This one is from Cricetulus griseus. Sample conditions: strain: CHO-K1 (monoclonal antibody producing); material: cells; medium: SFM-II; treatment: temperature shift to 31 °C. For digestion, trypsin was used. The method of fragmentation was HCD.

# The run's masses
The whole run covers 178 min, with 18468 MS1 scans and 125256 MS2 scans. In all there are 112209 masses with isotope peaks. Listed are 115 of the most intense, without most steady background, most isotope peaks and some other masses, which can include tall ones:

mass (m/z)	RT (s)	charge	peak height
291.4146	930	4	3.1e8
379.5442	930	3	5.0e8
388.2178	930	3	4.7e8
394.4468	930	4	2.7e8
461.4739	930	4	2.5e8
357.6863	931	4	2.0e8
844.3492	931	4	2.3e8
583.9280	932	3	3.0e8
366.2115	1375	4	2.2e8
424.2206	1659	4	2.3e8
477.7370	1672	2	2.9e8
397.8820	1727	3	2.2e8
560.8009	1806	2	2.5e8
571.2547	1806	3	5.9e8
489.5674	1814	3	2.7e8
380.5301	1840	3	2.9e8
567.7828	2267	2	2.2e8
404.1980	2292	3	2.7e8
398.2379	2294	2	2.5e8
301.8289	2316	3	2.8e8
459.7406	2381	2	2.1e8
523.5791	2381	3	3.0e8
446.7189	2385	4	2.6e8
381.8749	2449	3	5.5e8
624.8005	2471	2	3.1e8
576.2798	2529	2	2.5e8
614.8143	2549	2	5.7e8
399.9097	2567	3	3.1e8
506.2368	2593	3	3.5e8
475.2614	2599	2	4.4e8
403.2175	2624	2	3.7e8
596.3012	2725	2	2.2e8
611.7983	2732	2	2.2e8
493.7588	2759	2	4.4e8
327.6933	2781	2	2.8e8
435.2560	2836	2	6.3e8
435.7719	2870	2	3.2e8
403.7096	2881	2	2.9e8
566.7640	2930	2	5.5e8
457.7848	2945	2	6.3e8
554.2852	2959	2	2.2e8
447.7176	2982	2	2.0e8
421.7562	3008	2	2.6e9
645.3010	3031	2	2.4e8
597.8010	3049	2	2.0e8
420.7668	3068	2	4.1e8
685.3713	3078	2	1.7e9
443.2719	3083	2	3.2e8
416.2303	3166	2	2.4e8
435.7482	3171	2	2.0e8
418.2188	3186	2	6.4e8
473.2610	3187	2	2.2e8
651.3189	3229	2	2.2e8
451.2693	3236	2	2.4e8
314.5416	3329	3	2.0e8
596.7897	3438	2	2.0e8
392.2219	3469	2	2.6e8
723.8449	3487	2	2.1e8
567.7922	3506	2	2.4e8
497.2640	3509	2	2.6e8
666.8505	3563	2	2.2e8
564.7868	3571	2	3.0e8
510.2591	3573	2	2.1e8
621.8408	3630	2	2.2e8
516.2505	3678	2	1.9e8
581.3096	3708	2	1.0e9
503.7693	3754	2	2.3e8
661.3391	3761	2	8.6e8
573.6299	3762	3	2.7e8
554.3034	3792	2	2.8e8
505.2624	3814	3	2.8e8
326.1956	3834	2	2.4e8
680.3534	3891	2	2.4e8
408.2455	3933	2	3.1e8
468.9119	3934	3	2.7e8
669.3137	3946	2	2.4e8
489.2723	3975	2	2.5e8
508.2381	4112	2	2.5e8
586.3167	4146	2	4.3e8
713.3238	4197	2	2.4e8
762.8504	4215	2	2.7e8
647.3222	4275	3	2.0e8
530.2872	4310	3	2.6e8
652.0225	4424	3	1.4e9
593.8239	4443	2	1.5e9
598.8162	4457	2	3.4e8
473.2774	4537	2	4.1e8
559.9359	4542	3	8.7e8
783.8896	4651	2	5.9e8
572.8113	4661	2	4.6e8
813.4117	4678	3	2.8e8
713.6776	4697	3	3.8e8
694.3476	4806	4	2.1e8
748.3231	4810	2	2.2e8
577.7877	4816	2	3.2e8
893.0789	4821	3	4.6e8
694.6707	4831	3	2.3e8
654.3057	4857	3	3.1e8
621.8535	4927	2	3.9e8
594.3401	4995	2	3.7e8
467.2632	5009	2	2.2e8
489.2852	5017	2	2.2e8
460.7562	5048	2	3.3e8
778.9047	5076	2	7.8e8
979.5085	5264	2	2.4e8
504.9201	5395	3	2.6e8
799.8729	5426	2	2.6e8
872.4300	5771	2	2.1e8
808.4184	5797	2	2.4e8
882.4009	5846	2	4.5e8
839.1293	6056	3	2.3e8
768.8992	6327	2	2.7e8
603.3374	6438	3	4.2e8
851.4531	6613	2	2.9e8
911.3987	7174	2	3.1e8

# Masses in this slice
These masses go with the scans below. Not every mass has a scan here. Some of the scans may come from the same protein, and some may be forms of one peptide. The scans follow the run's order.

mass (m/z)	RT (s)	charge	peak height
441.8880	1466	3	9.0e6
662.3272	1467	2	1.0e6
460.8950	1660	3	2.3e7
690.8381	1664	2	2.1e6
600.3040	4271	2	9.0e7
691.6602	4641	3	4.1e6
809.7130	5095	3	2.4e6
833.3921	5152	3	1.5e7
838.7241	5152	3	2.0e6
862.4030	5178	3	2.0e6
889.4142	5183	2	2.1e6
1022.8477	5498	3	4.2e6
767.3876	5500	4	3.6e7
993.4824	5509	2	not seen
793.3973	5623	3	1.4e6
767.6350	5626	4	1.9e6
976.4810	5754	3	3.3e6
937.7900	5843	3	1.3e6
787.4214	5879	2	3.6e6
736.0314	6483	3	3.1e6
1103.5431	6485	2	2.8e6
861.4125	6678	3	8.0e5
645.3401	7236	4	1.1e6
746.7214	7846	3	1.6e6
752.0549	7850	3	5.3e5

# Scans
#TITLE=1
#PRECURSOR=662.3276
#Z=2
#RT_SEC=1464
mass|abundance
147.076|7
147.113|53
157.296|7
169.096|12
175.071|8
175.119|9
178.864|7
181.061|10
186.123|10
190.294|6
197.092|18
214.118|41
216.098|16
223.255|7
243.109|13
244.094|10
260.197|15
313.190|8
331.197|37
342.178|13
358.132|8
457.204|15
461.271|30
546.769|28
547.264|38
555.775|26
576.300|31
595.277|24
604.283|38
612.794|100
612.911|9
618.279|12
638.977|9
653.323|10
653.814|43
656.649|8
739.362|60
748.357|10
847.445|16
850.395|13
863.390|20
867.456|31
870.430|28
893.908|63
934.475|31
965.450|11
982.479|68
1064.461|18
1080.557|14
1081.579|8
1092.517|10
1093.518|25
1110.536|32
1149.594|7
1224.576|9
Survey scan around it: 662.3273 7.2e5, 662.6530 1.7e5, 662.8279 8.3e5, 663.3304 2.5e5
Peak annotations: {"147.113": "y1", "186.123": "a2", "197.092": "b2-NH3", "214.118": "b2", "216.098": "internal QD-CO", "243.109": "internal NQ", "244.094": "internal QD", "260.197": "y2", "342.178": "b3", "457.204": "b4", "461.271": "y4", "546.769": "y9-H2O(2+)", "547.264": "y9-NH3(2+)", "555.775": "y9(2+)", "576.300": "y5", "604.283": "y10-NH3(2+)", "612.794": "y10(2+)", "653.323": "prec-H2O(2+)", "653.814": "prec-NH3(2+)", "739.362": "y6", "748.357": "b6", "863.390": "b7", "867.456": "y7", "965.450": "y8-NH3", "982.479": "y8", "1064.461": "b9", "1092.517": "y9-H2O", "1093.518": "y9-NH3", "1110.536": "y9", "1224.576": "y10"}
Best match: VNQDKYDNSLK
Match confidence: 0.99

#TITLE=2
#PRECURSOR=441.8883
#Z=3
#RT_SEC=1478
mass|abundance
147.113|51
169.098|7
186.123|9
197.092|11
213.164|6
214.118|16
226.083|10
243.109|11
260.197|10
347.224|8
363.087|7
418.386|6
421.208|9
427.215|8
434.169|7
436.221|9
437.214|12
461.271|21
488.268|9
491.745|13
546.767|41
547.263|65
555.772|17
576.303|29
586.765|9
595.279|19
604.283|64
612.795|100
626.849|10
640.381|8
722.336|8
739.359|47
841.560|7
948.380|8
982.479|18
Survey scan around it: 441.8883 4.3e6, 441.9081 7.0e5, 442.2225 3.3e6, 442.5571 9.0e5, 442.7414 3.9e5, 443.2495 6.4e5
Same neutral mass as scan 1, in a different charge state and at about the same time. Recurring here: that scan's y1, y2, y4, y5, y6, y8, y9(2+) and y10(2+).
Peak annotations: {"147.113": "y1", "186.123": "a2", "197.092": "b2-NH3", "214.118": "b2", "243.109": "internal NQ", "260.197": "y2", "347.224": "y3", "461.271": "y4", "491.745": "y8(2+)", "546.767": "y9-H2O(2+)", "547.263": "y9-NH3(2+)", "555.772": "y9(2+)", "576.303": "y5", "604.283": "y10-NH3(2+)", "612.795": "y10(2+)", "722.336": "y6-NH3", "739.359": "y6", "982.479": "y8"}
Best match: VNQDKYDNSLK
Match confidence: 0.99

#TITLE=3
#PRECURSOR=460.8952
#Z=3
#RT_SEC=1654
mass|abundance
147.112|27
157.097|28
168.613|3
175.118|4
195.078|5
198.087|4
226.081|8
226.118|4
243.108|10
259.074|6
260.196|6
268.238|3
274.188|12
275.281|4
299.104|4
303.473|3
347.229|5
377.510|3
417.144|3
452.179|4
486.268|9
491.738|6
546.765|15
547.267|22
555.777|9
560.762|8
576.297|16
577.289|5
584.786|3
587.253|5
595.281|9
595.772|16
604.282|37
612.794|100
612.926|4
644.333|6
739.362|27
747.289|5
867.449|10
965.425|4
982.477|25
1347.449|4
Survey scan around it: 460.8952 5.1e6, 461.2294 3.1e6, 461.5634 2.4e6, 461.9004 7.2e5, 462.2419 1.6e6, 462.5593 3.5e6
Against scan 2, this peptide measures about 57.02 Da heavier. Recurring here: that scan's y2, y3, y5, y6, y8, y8(2+), y9(2+) and y10(2+).
Peak annotations: {"147.112": "y1", "157.097": "b2", "243.108": "internal NQ", "260.196": "y2", "347.229": "y3", "491.738": "y8(2+)", "546.765": "y9-H2O(2+)", "547.267": "y9-NH3(2+)", "555.777": "y9(2+)", "576.297": "y5", "604.282": "y10-NH3(2+)", "612.794": "y10(2+)", "739.362": "y6", "867.449": "y7", "982.477": "y8"}
Best match: GVNQDKYDNSLK
Match confidence: 0.99

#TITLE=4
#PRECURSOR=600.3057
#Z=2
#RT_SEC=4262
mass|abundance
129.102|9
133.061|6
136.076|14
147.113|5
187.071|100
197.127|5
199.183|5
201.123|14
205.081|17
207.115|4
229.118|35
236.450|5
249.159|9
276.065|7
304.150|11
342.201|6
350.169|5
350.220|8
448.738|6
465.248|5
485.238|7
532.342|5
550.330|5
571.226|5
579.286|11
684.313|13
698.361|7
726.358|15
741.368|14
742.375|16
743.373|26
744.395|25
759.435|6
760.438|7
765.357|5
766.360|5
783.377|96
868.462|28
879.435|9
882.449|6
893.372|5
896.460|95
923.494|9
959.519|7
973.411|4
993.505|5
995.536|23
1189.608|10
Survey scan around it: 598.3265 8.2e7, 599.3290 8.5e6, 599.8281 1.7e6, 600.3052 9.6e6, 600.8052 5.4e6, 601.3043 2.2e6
Peak annotations: {"187.071": "y2-H2O", "201.123": "internal VE-CO", "205.081": "y2", "229.118": "internal VE", "304.150": "y3", "342.201": "internal IVE", "350.220": "b3", "448.738": "b8(2+)", "465.248": "b4", "579.286": "b5", "698.361": "a6", "726.358": "b6", "765.357": "b7-H2O", "766.360": "b7-NH3", "783.377": "b7", "868.462": "a8", "879.435": "b8-NH3", "896.460": "b8", "995.536": "b9"}
Best match: VIHDNFGIVEG
Match confidence: 0.99

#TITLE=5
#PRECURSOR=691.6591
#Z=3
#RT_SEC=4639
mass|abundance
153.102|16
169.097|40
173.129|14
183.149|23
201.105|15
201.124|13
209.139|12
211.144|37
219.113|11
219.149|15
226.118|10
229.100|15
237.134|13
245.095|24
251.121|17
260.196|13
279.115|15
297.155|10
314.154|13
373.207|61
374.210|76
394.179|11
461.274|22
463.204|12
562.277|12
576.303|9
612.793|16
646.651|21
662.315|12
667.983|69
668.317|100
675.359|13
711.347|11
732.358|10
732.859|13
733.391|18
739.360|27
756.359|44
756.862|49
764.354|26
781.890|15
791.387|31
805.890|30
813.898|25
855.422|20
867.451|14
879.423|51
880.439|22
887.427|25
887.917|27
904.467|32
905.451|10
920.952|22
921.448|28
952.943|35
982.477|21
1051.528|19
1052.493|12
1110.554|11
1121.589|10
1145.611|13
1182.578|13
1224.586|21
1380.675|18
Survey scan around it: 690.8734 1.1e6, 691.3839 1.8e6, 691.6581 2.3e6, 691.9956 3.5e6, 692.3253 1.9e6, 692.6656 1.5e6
Against scan 3, this peptide measures about 692.29 Da heavier. Recurring here: scan 3's y2, y5, y6, y7, y8 and y10(2+).
Peak annotations: {"169.097": "b2", "260.196": "y2", "394.179": "internal M(+15.99)FV", "461.274": "y4", "463.204": "b4", "562.277": "b5", "576.303": "y5", "612.793": "y10(2+)", "667.983": "y17(3+)", "668.317": "y17(3+)+i", "739.360": "y6", "756.359": "y13(2+)", "756.862": "y13(2+)+i", "805.890": "y14(2+)", "867.451": "y7", "879.423": "y15(2+)", "920.952": "y16-CH4SO(2+)", "921.448": "y16-CH4SO(2+)+i", "952.943": "y16(2+)", "982.477": "y8", "1110.554": "y9", "1224.586": "y10", "1380.675": "y12"}
Best match: APM(+15.99)FVMGVNQDKYDNSLK
Match confidence: 0.98

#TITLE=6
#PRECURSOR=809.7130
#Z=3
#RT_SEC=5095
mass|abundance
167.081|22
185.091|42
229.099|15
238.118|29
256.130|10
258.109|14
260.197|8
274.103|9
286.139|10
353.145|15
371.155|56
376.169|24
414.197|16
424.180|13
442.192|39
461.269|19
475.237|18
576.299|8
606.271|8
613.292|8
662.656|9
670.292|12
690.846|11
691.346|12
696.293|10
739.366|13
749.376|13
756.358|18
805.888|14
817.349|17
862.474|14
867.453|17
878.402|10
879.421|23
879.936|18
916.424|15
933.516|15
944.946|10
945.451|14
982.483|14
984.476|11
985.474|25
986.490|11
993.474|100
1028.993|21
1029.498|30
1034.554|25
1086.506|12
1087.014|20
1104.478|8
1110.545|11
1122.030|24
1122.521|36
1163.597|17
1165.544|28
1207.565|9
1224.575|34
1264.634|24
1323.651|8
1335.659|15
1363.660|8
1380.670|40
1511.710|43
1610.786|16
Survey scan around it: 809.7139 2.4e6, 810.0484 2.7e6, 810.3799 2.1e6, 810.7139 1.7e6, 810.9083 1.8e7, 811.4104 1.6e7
Against scan 3, this peptide measures about 1046.45 Da heavier. The peaks in common include scan 3's y2, y5, y6, y7 and y8.
Peak annotations: {"167.081": "b2-H2O", "185.091": "b2", "229.099": "internal PM", "238.118": "b3-H2O", "256.130": "b3", "258.109": "internal ADA", "260.197": "y2", "274.103": "internal SAD", "353.145": "b4-H2O", "371.155": "b4", "376.169": "internal PMF", "414.197": "a5", "424.180": "b5-H2O", "442.192": "b5", "461.269": "y4", "475.237": "internal PMFV", "576.299": "y5", "670.292": "b7", "690.846": "y12(2+)", "691.346": "y12(2+)+i", "739.366": "y6", "756.358": "y13(2+)", "805.888": "y14(2+)", "817.349": "b8", "867.453": "y7", "879.421": "y15(2+)", "916.424": "b9", "944.946": "y16(2+)", "945.451": "y16(2+)+i", "982.483": "y8", "984.476": "y17-H2O(2+)", "993.474": "y17(2+)", "1028.993": "y18(2+)", "1029.498": "y18(2+)+i", "1086.506": "y19(2+)", "1087.014": "y19(2+)+i", "1104.478": "b11", "1110.545": "y9", "1122.030": "y20(2+)", "1165.544": "y21(2+)", "1207.565": "y10-NH3", "1224.575": "y10", "1323.651": "y11", "1363.660": "y12-NH3", "1380.670": "y12", "1511.710": "y13", "1610.786": "y14"}
Best match: PSADAPMFVMGVNQDKYDNSLK
Match confidence: 0.99

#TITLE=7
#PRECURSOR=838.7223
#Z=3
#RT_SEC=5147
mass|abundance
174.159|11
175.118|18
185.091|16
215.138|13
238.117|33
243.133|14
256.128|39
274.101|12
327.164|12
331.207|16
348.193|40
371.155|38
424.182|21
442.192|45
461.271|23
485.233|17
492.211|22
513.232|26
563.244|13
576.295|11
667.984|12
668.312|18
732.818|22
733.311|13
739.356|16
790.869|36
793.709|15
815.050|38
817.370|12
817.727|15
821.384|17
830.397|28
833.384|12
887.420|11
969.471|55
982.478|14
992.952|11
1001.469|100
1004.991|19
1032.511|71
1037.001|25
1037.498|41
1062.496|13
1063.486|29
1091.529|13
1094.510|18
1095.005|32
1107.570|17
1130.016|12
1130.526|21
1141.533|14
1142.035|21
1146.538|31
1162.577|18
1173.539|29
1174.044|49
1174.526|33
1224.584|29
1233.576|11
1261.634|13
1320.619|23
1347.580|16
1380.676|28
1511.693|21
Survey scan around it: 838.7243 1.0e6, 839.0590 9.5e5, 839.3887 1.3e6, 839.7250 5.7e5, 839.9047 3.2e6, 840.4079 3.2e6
Relative to scan 5, this peptide measures about 441.19 Da heavier. The peaks in common include that scan's y4, y5, y6, y8, y10 and y12. Moved by the same mass, divided by the ion's charge: scan 5's y16(2+) to 1173.539 (y21(2+) here).
Peak annotations: {"238.117": "b3-H2O", "256.128": "b3", "274.101": "internal SAD", "327.164": "b4", "371.155": "internal PSAD", "424.182": "b5-H2O", "442.192": "b5", "461.271": "y4", "485.233": "a6", "513.232": "b6", "576.295": "y5", "739.356": "y6", "887.420": "y15(2+)", "969.471": "y17-CH4SO(2+)", "982.478": "y8", "992.952": "y17-NH3(2+)", "1001.469": "y17(2+)", "1004.991": "y18-CH4SO(2+)", "1037.001": "y18(2+)", "1037.498": "y18(2+)+i", "1062.496": "y19-CH4SO(2+)", "1094.510": "y19(2+)", "1095.005": "y19(2+)+i", "1130.016": "y20(2+)", "1130.526": "y20(2+)+i", "1141.533": "y21-CH4SO(2+)", "1142.035": "y21-CH4SO(2+)+i", "1173.539": "y21(2+)", "1174.044": "y21(2+)+i", "1224.584": "y10", "1380.676": "y12"}
Best match: APSADAPMFVM(+15.99)GVNQDKYDNSLK
Match confidence: 0.80
Competing matches: APSADAPM(+15.99)FVMGVNQDKYDNSLK [0.20]

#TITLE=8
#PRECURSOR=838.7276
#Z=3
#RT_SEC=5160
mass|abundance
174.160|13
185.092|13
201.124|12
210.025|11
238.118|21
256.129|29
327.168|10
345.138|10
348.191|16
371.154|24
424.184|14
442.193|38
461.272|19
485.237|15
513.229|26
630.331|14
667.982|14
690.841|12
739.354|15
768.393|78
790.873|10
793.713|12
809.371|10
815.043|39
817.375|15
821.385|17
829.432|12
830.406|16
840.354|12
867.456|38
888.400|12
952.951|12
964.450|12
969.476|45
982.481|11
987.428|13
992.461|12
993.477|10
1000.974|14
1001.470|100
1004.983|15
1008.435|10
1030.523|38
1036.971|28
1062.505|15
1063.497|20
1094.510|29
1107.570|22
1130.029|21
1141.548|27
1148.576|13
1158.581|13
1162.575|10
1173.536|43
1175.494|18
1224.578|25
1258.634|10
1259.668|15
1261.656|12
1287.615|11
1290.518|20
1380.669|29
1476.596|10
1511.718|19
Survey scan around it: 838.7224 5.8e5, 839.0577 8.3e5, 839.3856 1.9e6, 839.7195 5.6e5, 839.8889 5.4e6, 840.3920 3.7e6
Against scan 5, this peptide measures about 441.21 Da heavier. The peaks in common include that scan's y4, y6, y7, y8, y10, y12 and y16(2+). Moved by the same mass, divided by the ion's charge: scan 5's y17(3+) to 815.043 (y22(3+) here).
Peak annotations: {"185.092": "internal PS", "201.124": "internal SL", "238.118": "b3-H2O", "256.129": "b3", "327.168": "b4", "345.138": "internal SADA", "371.154": "internal PSAD", "424.184": "b5-H2O", "442.193": "b5", "461.272": "y4", "485.237": "a6", "513.229": "b6", "690.841": "y12(2+)", "739.354": "y6", "815.043": "y22(3+)", "867.456": "y7", "888.400": "b17(2+)", "952.951": "y16(2+)", "969.476": "y17-CH4SO(2+)", "982.481": "y8", "992.461": "y17-H2O(2+)", "1001.470": "y17(2+)", "1062.505": "y19-CH4SO(2+)", "1094.510": "y19(2+)", "1130.029": "y20(2+)", "1173.536": "y21(2+)", "1224.578": "y10", "1380.669": "y12", "1511.718": "y13"}
Best match: APSADAPM(+15.99)FVMGVNQDKYDNSLK
Match confidence: 0.85
Competing matches: APSADAPMFVM(+15.99)GVNQDKYDNSLK [0.15]

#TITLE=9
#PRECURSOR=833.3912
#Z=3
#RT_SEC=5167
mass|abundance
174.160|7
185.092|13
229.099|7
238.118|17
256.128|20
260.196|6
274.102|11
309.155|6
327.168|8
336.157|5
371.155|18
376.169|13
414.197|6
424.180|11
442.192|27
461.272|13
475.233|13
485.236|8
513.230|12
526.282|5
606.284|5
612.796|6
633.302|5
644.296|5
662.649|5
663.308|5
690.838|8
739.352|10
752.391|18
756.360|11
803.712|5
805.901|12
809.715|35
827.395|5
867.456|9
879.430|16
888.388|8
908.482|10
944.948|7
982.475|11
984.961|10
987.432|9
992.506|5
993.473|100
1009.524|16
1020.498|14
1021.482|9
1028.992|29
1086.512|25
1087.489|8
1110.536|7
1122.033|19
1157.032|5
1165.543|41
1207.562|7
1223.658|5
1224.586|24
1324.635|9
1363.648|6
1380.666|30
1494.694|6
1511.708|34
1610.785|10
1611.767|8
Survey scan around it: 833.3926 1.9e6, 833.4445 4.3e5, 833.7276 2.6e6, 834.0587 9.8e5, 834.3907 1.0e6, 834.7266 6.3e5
Relative to scan 8, this peptide measures about 16.01 Da lighter. The peaks in common include scan 8's y4, y6, y7, y8, y10, y12, y12(2+) and y13. Moved by the same mass, divided by the ion's charge: that scan's y16(2+) to 944.948, y17(2+) to 993.473, y19(2+) to 1086.512, y20(2+) to 1122.033, y21(2+) to 1165.543.
Peak annotations: {"185.092": "internal PS", "229.099": "internal PM", "238.118": "b3-H2O", "256.128": "b3", "260.196": "y2", "274.102": "internal SAD", "309.155": "b4-H2O", "327.168": "b4", "371.155": "internal PSAD", "376.169": "internal PMF", "414.197": "a5", "424.180": "b5-H2O", "442.192": "b5", "461.272": "y4", "475.233": "internal PMFV", "485.236": "a6", "513.230": "b6", "612.796": "y10(2+)", "690.838": "y12(2+)", "739.352": "y6", "756.360": "y13(2+)", "805.901": "y14(2+)", "809.715": "y22(3+)", "827.395": "prec-H2O(3+)", "867.456": "y7", "879.430": "y15(2+)", "888.388": "b9", "944.948": "y16(2+)", "982.475": "y8", "984.961": "y17-NH3(2+)", "993.473": "y17(2+)", "1028.992": "y18(2+)", "1086.512": "y19(2+)", "1110.536": "y9", "1122.033": "y20(2+)", "1157.032": "y21-NH3(2+)", "1165.543": "y21(2+)", "1207.562": "y10-NH3", "1224.586": "y10", "1363.648": "y12-NH3", "1380.666": "y12", "1494.694": "y13-NH3", "1511.708": "y13", "1610.785": "y14"}
Best match: APSADAPMFVMGVNQDKYDNSLK
Match confidence: 0.99

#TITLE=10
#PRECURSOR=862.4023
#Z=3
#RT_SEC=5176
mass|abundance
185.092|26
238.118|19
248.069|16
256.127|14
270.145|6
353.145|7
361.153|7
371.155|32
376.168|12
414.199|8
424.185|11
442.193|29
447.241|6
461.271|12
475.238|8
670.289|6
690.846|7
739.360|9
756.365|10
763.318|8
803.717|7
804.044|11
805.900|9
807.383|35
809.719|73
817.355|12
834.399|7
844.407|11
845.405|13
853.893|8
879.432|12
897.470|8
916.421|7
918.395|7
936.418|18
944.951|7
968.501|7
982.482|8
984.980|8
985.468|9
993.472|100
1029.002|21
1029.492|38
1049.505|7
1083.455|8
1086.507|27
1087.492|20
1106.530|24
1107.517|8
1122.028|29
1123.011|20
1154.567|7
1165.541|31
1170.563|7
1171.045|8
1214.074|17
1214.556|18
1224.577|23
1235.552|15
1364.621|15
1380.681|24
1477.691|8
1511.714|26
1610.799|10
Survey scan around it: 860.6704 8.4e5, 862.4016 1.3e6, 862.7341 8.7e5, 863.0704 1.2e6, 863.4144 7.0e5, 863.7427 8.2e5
Against scan 9, the neutral mass is about 87.03 Da heavier. Shared peaks include scan 9's y15(2+), y16(2+), y17(2+), y18(2+), y19(2+), y20(2+), y21(2+) and y22(3+). Shifted by that mass: that scan's b4 to 414.199 (b5 here).
Peak annotations: {"185.092": "internal PS", "238.118": "b3-H2O", "256.127": "b3", "371.155": "internal PSAD", "376.168": "internal PMF", "414.199": "b5", "442.193": "internal PSADA", "461.271": "y4", "475.238": "internal PMFV", "690.846": "y12(2+)", "739.360": "y6", "756.365": "y13(2+)", "805.900": "y14(2+)", "809.719": "y22(3+)", "879.432": "y15(2+)", "944.951": "y16(2+)", "982.482": "y8", "984.980": "y17-NH3(2+)", "993.472": "y17(2+)", "1029.002": "y18(2+)", "1086.507": "y19(2+)", "1122.028": "y20(2+)", "1165.541": "y21(2+)", "1214.074": "y22(2+)", "1224.577": "y10", "1380.681": "y12", "1511.714": "y13", "1610.799": "y14"}
Best match: SAPSADAPMFVMGVNQDKYDNSLK
Match confidence: 0.99

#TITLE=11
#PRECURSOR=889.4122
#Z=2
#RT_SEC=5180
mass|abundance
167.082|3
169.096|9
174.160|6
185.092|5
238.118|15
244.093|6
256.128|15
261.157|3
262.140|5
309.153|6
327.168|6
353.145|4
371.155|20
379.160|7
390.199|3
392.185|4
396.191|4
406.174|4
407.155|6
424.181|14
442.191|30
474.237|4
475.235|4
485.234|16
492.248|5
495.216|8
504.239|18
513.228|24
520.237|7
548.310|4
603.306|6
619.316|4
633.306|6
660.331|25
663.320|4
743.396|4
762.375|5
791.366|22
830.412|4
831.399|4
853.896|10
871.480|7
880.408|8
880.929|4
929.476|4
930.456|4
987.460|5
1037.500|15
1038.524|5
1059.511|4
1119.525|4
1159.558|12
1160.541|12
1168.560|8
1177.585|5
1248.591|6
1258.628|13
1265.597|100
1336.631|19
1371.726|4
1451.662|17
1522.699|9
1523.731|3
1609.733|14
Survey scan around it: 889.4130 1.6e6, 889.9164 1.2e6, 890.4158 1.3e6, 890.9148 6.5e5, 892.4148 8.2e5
Relative to scan 9, the neutral mass is about 720.34 Da lighter. Shared peaks include that scan's b3, b4, b5 and b6. Moved by the same mass: scan 9's y8 to 262.140 (y2 here), y9 to 390.199 (y3 here), y10 to 504.239 (y4 here), y12 to 660.331 (y6 here), y13 to 791.366 (y7 here).
Peak annotations: {"167.082": "internal PS-H2O", "169.096": "b2", "185.092": "internal PS", "238.118": "b3-H2O", "244.093": "internal QD", "256.128": "b3", "262.140": "y2", "309.153": "b4-H2O", "327.168": "b4", "371.155": "internal PSAD", "390.199": "y3", "424.181": "b5-H2O", "442.191": "b5", "475.235": "internal PMFV", "485.234": "a6", "495.216": "b6-H2O", "504.239": "y4", "513.228": "b6", "603.306": "y5", "633.306": "y11(2+)", "660.331": "y6", "791.366": "y7", "853.896": "y16(2+)", "880.408": "prec-H2O(2+)", "987.460": "b10", "1037.500": "y9", "1168.560": "y10", "1265.597": "y11", "1336.631": "y12", "1451.662": "y13", "1522.699": "y14", "1609.733": "y15"}
Best match: APSADAPMFVMGVNQDK
Match confidence: 0.99

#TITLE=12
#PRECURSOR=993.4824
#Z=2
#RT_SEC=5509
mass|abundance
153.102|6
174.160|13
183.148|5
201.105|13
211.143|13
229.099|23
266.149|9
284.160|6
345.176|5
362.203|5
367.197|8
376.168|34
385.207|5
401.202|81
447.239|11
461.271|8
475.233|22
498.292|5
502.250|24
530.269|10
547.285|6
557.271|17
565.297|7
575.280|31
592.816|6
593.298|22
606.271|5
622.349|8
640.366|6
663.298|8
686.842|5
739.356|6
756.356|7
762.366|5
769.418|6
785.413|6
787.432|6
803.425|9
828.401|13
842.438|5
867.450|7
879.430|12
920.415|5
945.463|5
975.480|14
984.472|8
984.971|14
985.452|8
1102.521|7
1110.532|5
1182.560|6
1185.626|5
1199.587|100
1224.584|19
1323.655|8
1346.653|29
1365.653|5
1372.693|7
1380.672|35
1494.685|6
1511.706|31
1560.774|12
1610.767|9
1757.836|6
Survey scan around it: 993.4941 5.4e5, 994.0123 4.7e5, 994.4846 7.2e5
Compared with scan 6, the neutral mass is about 441.17 Da lighter. The peaks in common include that scan's y9, y10, y11, y12, y13, y13(2+), y14 and y15(2+). Shifted by that mass: scan 6's b11 to 663.298 (b6 here).
Peak annotations: {"201.105": "a2", "229.099": "b2", "376.168": "b3", "447.239": "a4", "461.271": "y4", "475.233": "b4", "606.271": "b5", "663.298": "b6", "739.356": "y6", "756.356": "y13(2+)", "762.366": "b7", "867.450": "y7", "879.430": "y15(2+)", "920.415": "b16(2+)", "984.472": "prec-H2O(2+)", "984.971": "prec-NH3(2+)", "1110.532": "y9", "1224.584": "y10", "1323.655": "y11", "1380.672": "y12", "1494.685": "y13-NH3", "1511.706": "y13", "1610.767": "y14", "1757.836": "y15"}
Best match: PMFVMGVNQDKYDNSLK
Match confidence: 0.90

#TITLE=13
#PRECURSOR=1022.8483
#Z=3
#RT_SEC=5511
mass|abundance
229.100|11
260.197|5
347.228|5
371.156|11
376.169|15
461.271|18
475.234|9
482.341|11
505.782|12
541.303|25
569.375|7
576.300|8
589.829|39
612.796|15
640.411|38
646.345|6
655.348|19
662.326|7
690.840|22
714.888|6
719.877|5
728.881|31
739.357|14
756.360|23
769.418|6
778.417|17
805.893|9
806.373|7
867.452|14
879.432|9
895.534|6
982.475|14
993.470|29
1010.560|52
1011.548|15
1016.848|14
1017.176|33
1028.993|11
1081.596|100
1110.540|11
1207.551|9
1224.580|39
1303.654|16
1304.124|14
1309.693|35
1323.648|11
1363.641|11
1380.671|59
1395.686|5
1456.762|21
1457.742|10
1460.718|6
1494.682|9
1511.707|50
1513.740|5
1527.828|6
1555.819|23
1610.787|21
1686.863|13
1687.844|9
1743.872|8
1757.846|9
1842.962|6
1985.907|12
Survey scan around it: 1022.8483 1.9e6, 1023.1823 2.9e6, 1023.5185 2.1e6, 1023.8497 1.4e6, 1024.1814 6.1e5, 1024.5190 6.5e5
Relative to scan 10, the neutral mass is about 481.34 Da heavier. The peaks in common include scan 10's y12(2+), y13, y13(2+), y14, y14(2+), y15(2+), y17(2+) and y18(2+). Shifted by that mass: that scan's b5 to 895.534 (b9 here).
Peak annotations: {"229.100": "internal PM", "260.197": "y2", "347.228": "y3", "371.156": "internal PSAD", "376.169": "internal PMF", "461.271": "y4", "475.234": "internal PMFV", "482.341": "b4", "505.782": "b10(2+)", "541.303": "b11(2+)", "569.375": "b5", "576.300": "y5", "589.829": "b12(2+)", "612.796": "y10(2+)", "640.411": "b6", "646.345": "b13-H2O(2+)", "655.348": "b13(2+)", "662.326": "y11(2+)", "690.840": "y12(2+)", "719.877": "b14-H2O(2+)", "728.881": "b14(2+)", "739.357": "y6", "756.360": "y13(2+)", "769.418": "b15-H2O(2+)", "778.417": "b15(2+)", "805.893": "y14(2+)", "867.452": "y7", "879.432": "y15(2+)", "895.534": "b9", "982.475": "y8", "993.470": "y17(2+)", "1010.560": "b10", "1016.848": "prec-H2O(3+)", "1017.176": "prec-NH3(3+)", "1028.993": "y18(2+)", "1081.596": "b11", "1110.540": "y9", "1207.551": "y10-NH3", "1224.580": "y10", "1309.693": "b13", "1323.648": "y11", "1363.641": "y12-NH3", "1380.671": "y12", "1456.762": "b14", "1460.718": "b27(2+)", "1494.682": "y13-NH3", "1511.707": "y13", "1527.828": "a15", "1555.819": "b15", "1610.787": "y14", "1686.863": "b16", "1743.872": "b17", "1757.846": "y15", "1842.962": "b18"}
Best match: RVIISAPSADAPMFVMGVNQDKYDNSLK
Match confidence: 0.99

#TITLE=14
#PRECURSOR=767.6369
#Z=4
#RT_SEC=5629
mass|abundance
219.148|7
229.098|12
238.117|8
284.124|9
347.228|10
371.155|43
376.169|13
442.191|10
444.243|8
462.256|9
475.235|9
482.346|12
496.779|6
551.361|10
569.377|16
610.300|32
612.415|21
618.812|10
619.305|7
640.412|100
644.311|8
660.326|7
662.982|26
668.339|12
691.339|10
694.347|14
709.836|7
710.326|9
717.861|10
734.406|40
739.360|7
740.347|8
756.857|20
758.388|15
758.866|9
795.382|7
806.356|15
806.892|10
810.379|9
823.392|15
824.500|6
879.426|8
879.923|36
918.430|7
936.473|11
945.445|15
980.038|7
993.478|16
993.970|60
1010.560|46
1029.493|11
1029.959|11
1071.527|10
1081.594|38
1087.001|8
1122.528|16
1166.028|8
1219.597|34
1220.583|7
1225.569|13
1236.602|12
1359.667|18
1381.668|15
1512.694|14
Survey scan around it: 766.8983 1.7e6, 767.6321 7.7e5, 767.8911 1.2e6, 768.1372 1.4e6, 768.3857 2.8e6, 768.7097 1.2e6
Against scan 13, this peptide measures about 1.00 Da heavier. Recurring here: scan 13's b4, b5, b6, b10, b11 and y3. Moved by the same mass, divided by the ion's charge: scan 13's y4 to 462.256, y6 to 740.347, y10 to 1225.569, y12 to 1381.668, y12(2+) to 691.339.
Peak annotations: {"229.098": "internal PM", "284.124": "internal DAP", "347.228": "y3", "371.155": "internal PSAD", "376.169": "internal PMF", "442.191": "internal PSADA", "444.243": "y4-H2O", "462.256": "y4", "475.235": "internal PMFV", "482.346": "b4", "496.779": "b10-H2O(2+)", "551.361": "b5-H2O", "569.377": "b5", "612.415": "a6", "640.412": "b6", "662.982": "y17(3+)", "691.339": "y12(2+)", "740.347": "y6", "756.857": "y13(2+)", "824.500": "b8", "879.923": "y15(2+)", "945.445": "y16(2+)", "993.970": "y17(2+)", "1010.560": "b10", "1029.493": "y18(2+)", "1081.594": "b11", "1087.001": "y19(2+)", "1122.528": "y20(2+)", "1166.028": "y21(2+)", "1225.569": "y10", "1381.668": "y12", "1512.694": "y13"}
Best match: RVIISAPSADAPMFVMGVNQDKYDN(+0.98)SLK
Match confidence: 0.90

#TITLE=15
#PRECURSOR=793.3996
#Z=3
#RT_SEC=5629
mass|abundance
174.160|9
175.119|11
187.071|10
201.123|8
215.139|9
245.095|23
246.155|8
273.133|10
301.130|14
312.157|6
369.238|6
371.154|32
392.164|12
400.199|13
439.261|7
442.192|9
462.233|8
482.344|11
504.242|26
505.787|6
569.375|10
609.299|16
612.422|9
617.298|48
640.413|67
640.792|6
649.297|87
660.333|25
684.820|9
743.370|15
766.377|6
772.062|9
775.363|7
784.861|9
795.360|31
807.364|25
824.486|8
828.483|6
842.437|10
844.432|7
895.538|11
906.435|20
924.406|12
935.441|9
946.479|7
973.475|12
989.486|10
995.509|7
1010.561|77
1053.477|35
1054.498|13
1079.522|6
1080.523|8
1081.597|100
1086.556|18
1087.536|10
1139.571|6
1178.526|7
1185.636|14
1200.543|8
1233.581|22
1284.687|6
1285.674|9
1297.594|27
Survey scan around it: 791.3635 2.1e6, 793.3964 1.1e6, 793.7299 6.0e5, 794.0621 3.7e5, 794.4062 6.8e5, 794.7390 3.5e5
Compared with scan 13, this peptide measures about 688.35 Da lighter. The peaks in common include that scan's b4, b5, b6, b9, b10, b10(2+) and b11. Shifted by that mass, divided by the ion's charge: scan 13's y17(2+) to 649.297 (y11(2+) here), y18(2+) to 684.820 (y12(2+) here).
Peak annotations: {"187.071": "internal AD", "201.123": "internal IS", "245.095": "internal PM(+15.99)", "369.238": "b7(2+)", "371.154": "internal PSAD", "392.164": "internal PM(+15.99)F", "439.261": "b9-H2O(2+)", "442.192": "internal PSADA", "482.344": "b4", "504.242": "y4", "505.787": "b10(2+)", "569.375": "b5", "612.422": "a6", "617.298": "y11-CH4SO(2+)", "640.413": "b6", "640.792": "y11-NH3(2+)", "649.297": "y11(2+)", "660.333": "y6", "684.820": "y12(2+)", "743.370": "y7-CH4SO", "772.062": "prec-CH4SO(3+)", "807.364": "y7", "824.486": "b8", "842.437": "y8-CH4SO", "895.538": "b9", "906.435": "y8", "1010.561": "b10", "1081.597": "b11", "1200.543": "y10", "1297.594": "y11"}
Best match: RVIISAPSADAPM(+15.99)FVM(+15.99)GVNQDK
Match confidence: 0.99

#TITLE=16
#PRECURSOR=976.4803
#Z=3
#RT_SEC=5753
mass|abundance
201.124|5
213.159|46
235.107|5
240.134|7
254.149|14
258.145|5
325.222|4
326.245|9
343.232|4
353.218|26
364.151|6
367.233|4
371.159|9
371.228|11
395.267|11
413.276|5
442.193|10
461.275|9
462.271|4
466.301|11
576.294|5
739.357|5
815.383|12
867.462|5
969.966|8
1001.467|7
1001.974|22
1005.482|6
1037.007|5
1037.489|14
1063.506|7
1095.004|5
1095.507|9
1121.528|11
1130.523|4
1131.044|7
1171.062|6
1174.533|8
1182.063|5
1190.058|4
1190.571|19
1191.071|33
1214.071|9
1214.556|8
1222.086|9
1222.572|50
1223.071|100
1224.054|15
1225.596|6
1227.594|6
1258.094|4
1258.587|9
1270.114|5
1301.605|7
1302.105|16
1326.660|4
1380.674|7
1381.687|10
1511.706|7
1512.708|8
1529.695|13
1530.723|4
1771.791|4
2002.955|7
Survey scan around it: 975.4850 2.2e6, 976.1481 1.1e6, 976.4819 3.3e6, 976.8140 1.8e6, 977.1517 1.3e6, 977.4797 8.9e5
Relative to scan 14, the neutral mass is about 140.10 Da lighter. Shared peaks include that scan's y10, y12 and y13.
Peak annotations: {"213.159": "b2", "326.245": "b3", "371.159": "internal PSAD", "395.267": "b4-H2O", "413.276": "b4", "442.193": "internal PSADA", "461.275": "y4", "466.301": "b5-H2O", "576.294": "y5", "739.357": "y6", "867.462": "y7", "969.966": "y17-CH4SO(2+)", "1001.974": "y17(2+)", "1037.489": "y18(2+)", "1095.004": "y19(2+)", "1095.507": "y19(2+)+i", "1121.528": "y20-H2O(2+)", "1130.523": "y20(2+)", "1190.571": "y22-CH4SO(2+)", "1191.071": "y22-CH4SO(2+)+i", "1214.071": "y22-NH3(2+)", "1222.572": "y22(2+)", "1223.071": "y22(2+)+i", "1225.596": "y10", "1258.094": "y23(2+)", "1258.587": "y23(2+)+i", "1301.605": "y24(2+)", "1302.105": "y24(2+)+i", "1381.687": "y12", "1512.708": "y13", "2002.955": "y17"}
Best match: VIISAPSADAPM(+15.99)FVMGVN(+0.98)QDKYDNSLK
Match confidence: 0.65
Competing matches: VIISAPSADAPM(+15.99)FVMGVNQ(+0.98)DKYDNSLK [0.25]

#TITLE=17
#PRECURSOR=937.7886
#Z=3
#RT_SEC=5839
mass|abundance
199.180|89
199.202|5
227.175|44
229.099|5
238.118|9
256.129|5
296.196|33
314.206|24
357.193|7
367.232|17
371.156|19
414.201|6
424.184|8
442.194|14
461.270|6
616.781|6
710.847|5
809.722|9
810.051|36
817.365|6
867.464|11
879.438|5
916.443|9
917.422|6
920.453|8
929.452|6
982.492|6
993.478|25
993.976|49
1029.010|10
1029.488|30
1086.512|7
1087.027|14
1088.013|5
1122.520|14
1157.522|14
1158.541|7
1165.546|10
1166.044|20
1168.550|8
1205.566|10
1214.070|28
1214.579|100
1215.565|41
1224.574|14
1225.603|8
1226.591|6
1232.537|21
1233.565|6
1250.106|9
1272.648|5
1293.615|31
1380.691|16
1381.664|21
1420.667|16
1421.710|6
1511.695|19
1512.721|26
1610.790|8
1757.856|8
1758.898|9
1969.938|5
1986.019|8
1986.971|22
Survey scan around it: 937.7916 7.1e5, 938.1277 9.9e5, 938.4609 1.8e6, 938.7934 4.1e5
Against scan 10, the neutral mass is about 226.16 Da heavier. Recurring here: scan 10's y13, y14, y15(2+), y17(2+), y18(2+), y19(2+), y21(2+) and y22(2+).
Peak annotations: {"199.180": "a2", "227.175": "b2", "238.118": "internal SAP-H2O", "256.129": "internal SAP", "296.196": "b3-H2O", "314.206": "b3", "367.232": "b4-H2O", "371.156": "internal PSAD", "442.194": "internal PSADA", "461.270": "y4", "867.464": "y7", "879.438": "y15(2+)", "982.492": "y8", "993.478": "y17(2+)", "993.976": "y17(2+)+i", "1029.010": "y18(2+)", "1086.512": "y19(2+)", "1165.546": "y21(2+)", "1166.044": "y21(2+)+i", "1205.566": "y22-NH3(2+)", "1214.070": "y22(2+)", "1224.574": "y10", "1380.691": "y12", "1511.695": "y13", "1610.790": "y14", "1757.856": "y15"}
Best match: IISAPSADAPMFVMGVNQDKYDNSLK
Match confidence: 0.99

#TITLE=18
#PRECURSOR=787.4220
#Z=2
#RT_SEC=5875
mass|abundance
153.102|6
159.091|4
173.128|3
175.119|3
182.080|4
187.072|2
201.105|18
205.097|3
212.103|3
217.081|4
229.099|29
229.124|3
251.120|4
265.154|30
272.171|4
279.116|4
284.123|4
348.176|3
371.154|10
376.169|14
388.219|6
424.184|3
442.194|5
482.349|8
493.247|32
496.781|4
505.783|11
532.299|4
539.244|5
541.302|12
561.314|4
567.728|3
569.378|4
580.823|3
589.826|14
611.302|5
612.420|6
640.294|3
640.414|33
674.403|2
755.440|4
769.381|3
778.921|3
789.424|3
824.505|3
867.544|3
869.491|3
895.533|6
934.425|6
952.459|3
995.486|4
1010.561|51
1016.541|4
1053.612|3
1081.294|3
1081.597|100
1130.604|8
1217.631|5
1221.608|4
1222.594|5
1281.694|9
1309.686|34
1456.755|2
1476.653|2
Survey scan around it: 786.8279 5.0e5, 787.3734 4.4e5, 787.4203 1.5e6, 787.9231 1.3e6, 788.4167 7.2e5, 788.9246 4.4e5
Compared with scan 13, this peptide measures about 1492.69 Da lighter. Recurring here: that scan's b9, b10, b10(2+), b11, b11(2+), b12(2+), b13 and b14. Shifted by that mass: that scan's y15 to 265.154 (y2 here).
Peak annotations: {"187.072": "internal AD", "201.105": "internal PM-CO", "229.099": "internal PM", "251.120": "internal MF-CO", "265.154": "y2", "279.116": "internal MF", "284.123": "internal DAP", "371.154": "internal PSAD", "376.169": "internal PMF", "442.194": "internal PSADA", "482.349": "b4", "493.247": "y4", "496.781": "b10-H2O(2+)", "505.783": "b10(2+)", "532.299": "b11-H2O(2+)", "539.244": "internal PSADAP", "541.302": "b11(2+)", "569.378": "b5", "580.823": "b12-H2O(2+)", "589.826": "b12(2+)", "612.420": "a6", "640.414": "b6", "824.505": "b8", "867.544": "a9", "895.533": "b9", "934.425": "y9", "1010.561": "b10", "1081.597": "b11", "1281.694": "a13", "1309.686": "b13", "1456.755": "b14"}
Best match: RVIISAPSADAPMFV
Match confidence: 0.85
Competing matches: RVILSAPSADAPMFV [0.15]

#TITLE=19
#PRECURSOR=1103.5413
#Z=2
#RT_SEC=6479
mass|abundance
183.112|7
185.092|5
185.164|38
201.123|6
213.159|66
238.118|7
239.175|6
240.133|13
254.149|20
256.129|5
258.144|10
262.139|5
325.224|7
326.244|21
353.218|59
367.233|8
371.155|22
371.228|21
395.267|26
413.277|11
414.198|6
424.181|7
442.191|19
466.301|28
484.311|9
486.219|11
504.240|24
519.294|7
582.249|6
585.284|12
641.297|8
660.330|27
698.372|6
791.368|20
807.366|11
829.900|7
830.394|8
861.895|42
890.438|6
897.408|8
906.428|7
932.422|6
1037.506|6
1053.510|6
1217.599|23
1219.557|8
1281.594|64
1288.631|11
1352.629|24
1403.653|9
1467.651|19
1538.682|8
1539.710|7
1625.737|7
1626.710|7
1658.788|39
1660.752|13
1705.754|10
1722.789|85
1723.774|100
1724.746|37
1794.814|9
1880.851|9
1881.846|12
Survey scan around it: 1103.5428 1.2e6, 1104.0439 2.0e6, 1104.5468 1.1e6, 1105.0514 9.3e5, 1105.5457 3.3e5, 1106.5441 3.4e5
Relative to scan 11, this peptide measures about 428.26 Da heavier. Recurring here: that scan's y2, y4, y6, y7 and y9.
Peak annotations: {"183.112": "internal IS-H2O", "185.092": "internal PS", "185.164": "a2", "201.123": "internal IS", "213.159": "b2", "238.118": "internal SAP-H2O", "256.129": "internal SAP", "262.139": "y2", "326.244": "b3", "371.155": "internal PSAD", "395.267": "b4-H2O", "413.277": "b4", "442.191": "internal PSADA", "466.301": "b5-H2O", "484.311": "b5", "504.240": "y4", "641.297": "y11(2+)", "660.330": "y6", "791.368": "y7", "861.895": "y16(2+)", "890.438": "y8", "897.408": "y17(2+)", "932.422": "y18-NH3(2+)", "1037.506": "y9", "1217.599": "y11-CH4SO", "1281.594": "y11", "1288.631": "y12-CH4SO", "1352.629": "y12", "1403.653": "y13-CH4SO", "1467.651": "y13", "1538.682": "y14", "1625.737": "y15", "1658.788": "y16-CH4SO", "1705.754": "y16-NH3", "1722.789": "y16", "1880.851": "y18", "1881.846": "y18+i"}
Best match: VIISAPSADAPM(+15.99)FVMGVNQDK
Match confidence: 0.95
Competing matches: VIISAPSADAPMFVM(+15.99)GVNQDK [0.05]

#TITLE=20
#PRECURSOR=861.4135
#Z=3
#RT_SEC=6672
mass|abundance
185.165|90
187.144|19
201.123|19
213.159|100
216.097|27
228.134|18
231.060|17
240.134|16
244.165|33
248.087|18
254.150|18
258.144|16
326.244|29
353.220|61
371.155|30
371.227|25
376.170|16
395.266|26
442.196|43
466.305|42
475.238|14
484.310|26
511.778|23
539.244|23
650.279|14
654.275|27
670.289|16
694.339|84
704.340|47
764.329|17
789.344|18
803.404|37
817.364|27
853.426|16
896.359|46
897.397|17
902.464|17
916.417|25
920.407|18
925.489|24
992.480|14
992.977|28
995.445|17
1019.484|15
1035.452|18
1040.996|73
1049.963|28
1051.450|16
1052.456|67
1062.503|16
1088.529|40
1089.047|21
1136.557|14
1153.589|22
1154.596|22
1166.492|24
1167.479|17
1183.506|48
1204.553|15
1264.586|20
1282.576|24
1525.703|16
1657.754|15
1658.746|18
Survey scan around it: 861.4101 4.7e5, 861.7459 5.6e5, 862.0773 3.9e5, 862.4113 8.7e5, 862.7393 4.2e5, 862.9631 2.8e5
Relative to scan 19, the neutral mass is about 376.15 Da heavier. Shared peaks include scan 19's b2, b3 and b5. Shifted by that mass, divided by the ion's charge: scan 19's y11 to 1657.754 (y14 here), y16(2+) to 1049.963 (y19(2+) here).
Peak annotations: {"185.165": "a2", "201.123": "internal IS", "213.159": "b2", "231.060": "y2-NH3", "248.087": "y2", "326.244": "b3", "371.155": "internal PSAD", "376.170": "internal PMF", "395.266": "b4-H2O", "442.196": "internal PSADA", "466.305": "b5-H2O", "475.238": "internal PMFV", "484.310": "b5", "539.244": "y4", "654.275": "y5", "764.329": "y6-H2O", "896.359": "y7", "925.489": "b10", "995.445": "y8", "1035.452": "y9-NH3", "1049.963": "y19(2+)", "1052.456": "y9", "1153.589": "b12", "1154.596": "b12+i", "1166.492": "y10-NH3", "1183.506": "y10", "1264.586": "y11-H2O", "1282.576": "y11", "1657.754": "y14", "1658.746": "y14+i"}
Best match: VIISAPSADAPMFVMGVNQDKYDN
Match confidence: 0.99

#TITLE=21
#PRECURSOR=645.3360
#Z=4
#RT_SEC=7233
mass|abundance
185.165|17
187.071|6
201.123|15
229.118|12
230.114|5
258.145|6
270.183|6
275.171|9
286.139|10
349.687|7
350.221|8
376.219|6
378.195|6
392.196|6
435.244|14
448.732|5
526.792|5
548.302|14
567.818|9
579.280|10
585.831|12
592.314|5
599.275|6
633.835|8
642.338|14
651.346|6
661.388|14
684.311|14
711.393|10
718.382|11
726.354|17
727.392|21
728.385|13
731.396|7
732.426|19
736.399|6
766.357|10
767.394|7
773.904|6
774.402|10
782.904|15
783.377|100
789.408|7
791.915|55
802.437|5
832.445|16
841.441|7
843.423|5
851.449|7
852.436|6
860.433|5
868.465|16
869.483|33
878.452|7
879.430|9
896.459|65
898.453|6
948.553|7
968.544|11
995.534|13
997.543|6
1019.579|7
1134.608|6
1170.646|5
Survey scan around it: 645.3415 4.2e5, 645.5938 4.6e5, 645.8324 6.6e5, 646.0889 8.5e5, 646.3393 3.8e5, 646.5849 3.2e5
Peak annotations: no ion series assigned
Best match: no peptide assigned

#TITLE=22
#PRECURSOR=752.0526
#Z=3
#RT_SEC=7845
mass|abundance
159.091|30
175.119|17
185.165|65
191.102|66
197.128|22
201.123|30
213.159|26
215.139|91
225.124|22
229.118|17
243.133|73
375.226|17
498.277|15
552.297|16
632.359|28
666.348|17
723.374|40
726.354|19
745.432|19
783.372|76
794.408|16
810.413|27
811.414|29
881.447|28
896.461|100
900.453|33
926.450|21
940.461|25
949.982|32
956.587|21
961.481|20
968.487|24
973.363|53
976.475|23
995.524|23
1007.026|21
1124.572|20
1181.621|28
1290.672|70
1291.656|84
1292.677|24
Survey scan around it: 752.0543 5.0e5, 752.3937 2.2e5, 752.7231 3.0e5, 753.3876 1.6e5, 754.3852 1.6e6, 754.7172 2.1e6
Relative to scan 4, the neutral mass is about 1054.54 Da heavier. Shared peaks include that scan's b6, b7, b8 and b9.
Peak annotations: {"185.165": "a2", "191.102": "y2", "213.159": "b2", "375.226": "y4", "498.277": "b9(2+)", "726.354": "b6", "783.372": "b7", "896.461": "b8", "940.461": "b17(2+)", "995.524": "b9", "1124.572": "b10"}
Best match: VIHDNFGIVEGLM(+15.99)TTVHAITA
Match confidence: 0.90

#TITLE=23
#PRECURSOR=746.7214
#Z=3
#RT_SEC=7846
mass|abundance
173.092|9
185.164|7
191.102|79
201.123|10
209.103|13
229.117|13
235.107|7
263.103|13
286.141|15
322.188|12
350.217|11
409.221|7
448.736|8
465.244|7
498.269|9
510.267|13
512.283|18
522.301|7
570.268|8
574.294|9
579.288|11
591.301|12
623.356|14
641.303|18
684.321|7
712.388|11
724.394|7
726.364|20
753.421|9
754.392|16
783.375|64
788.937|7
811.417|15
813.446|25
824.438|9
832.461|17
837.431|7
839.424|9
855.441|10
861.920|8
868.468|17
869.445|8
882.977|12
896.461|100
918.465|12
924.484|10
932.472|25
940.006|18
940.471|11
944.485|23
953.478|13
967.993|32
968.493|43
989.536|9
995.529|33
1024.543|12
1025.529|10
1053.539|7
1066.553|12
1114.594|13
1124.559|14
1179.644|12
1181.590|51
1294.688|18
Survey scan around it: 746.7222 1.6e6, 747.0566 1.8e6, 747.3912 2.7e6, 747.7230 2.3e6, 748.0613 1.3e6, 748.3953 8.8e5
Relative to scan 22, the neutral mass is about 15.99 Da lighter. Recurring here: that scan's b6, b7, b8, b9, b9(2+), b10 and y2. Shifted by that mass, divided by the ion's charge: scan 22's b17(2+) to 932.472.
Peak annotations: {"173.092": "y2-H2O", "185.164": "a2", "191.102": "y2", "201.123": "internal TV", "209.103": "internal HA", "229.117": "internal VE", "286.141": "internal VEG", "322.188": "internal HAI", "350.217": "b3", "409.221": "internal TVHA", "448.736": "b8(2+)", "465.244": "b4", "498.269": "b9(2+)", "512.283": "y5", "579.288": "b5", "591.301": "b11(2+)", "712.388": "y7", "726.364": "b6", "783.375": "b7", "813.446": "y8", "855.441": "b16-NH3(2+)", "868.468": "a8", "896.461": "b8", "932.472": "b17(2+)", "944.485": "y9", "967.993": "b18(2+)", "968.493": "b18(2+)+i", "995.529": "b9", "1024.543": "b19(2+)", "1066.553": "b20-NH3(2+)", "1114.594": "y11", "1124.559": "b10", "1181.590": "b11", "1294.688": "b12"}
Best match: VIHDNFGIVEGLMTTVHAITA
Match confidence: 0.99

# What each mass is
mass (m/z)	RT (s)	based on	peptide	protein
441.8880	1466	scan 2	VNQDKYDNSLK	GAPDH
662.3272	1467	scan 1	VNQDKYDNSLK	GAPDH
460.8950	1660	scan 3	GVNQDKYDNSLK	GAPDH
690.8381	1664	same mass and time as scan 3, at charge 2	GVNQDKYDNSLK	GAPDH
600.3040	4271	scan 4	VIHDNFGIVEG	GAPDH
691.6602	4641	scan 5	APM(+15.99)FVMGVNQDKYDNSLK	GAPDH
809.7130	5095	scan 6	PSADAPMFVMGVNQDKYDNSLK	GAPDH
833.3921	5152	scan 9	APSADAPMFVMGVNQDKYDNSLK	GAPDH
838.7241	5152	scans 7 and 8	APSADAPM(+15.99)FVMGVNQDKYDNSLK (site uncertain)	GAPDH
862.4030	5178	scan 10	SAPSADAPMFVMGVNQDKYDNSLK	GAPDH
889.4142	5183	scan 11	APSADAPMFVMGVNQDK	GAPDH
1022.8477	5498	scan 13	RVIISAPSADAPMFVMGVNQDKYDNSLK	GAPDH
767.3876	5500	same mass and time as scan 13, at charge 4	RVIISAPSADAPMFVMGVNQDKYDNSLK	GAPDH
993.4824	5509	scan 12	PMFVMGVNQDKYDNSLK	GAPDH
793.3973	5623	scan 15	RVIISAPSADAPM(+15.99)FVM(+15.99)GVNQDK	GAPDH
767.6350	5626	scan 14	RVIISAPSADAPMFVMGVNQDKYDN(+0.98)SLK	GAPDH
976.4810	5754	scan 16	VIISAPSADAPM(+15.99)FVMGVN(+0.98)QDKYDNSLK (site uncertain)	GAPDH
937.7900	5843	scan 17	IISAPSADAPMFVMGVNQDKYDNSLK	GAPDH
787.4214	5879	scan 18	RVIISAPSADAPMFV	GAPDH
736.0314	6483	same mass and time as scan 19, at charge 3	VIISAPSADAPM(+15.99)FVMGVNQDK (site uncertain)	GAPDH
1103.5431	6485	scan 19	VIISAPSADAPM(+15.99)FVMGVNQDK (site uncertain)	GAPDH
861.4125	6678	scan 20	VIISAPSADAPMFVMGVNQDKYDN	GAPDH
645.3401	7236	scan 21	unknown	-
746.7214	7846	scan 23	VIHDNFGIVEGLMTTVHAITA	GAPDH
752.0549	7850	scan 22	VIHDNFGIVEGLM(+15.99)TTVHAITA	GAPDH

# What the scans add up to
- Scans 1, 2, 3, 4, 5, 6, 7, 8, 9, 10, 11, 12, 13, 14, 15, 16, 17, 18, 19, 20, 22 and 23: 17 peptides of Glyceraldehyde-3-phosphate dehydrogenase (GAPDH, P17244). These scans cover residues 116-143 and 161-181 of its 333 residues.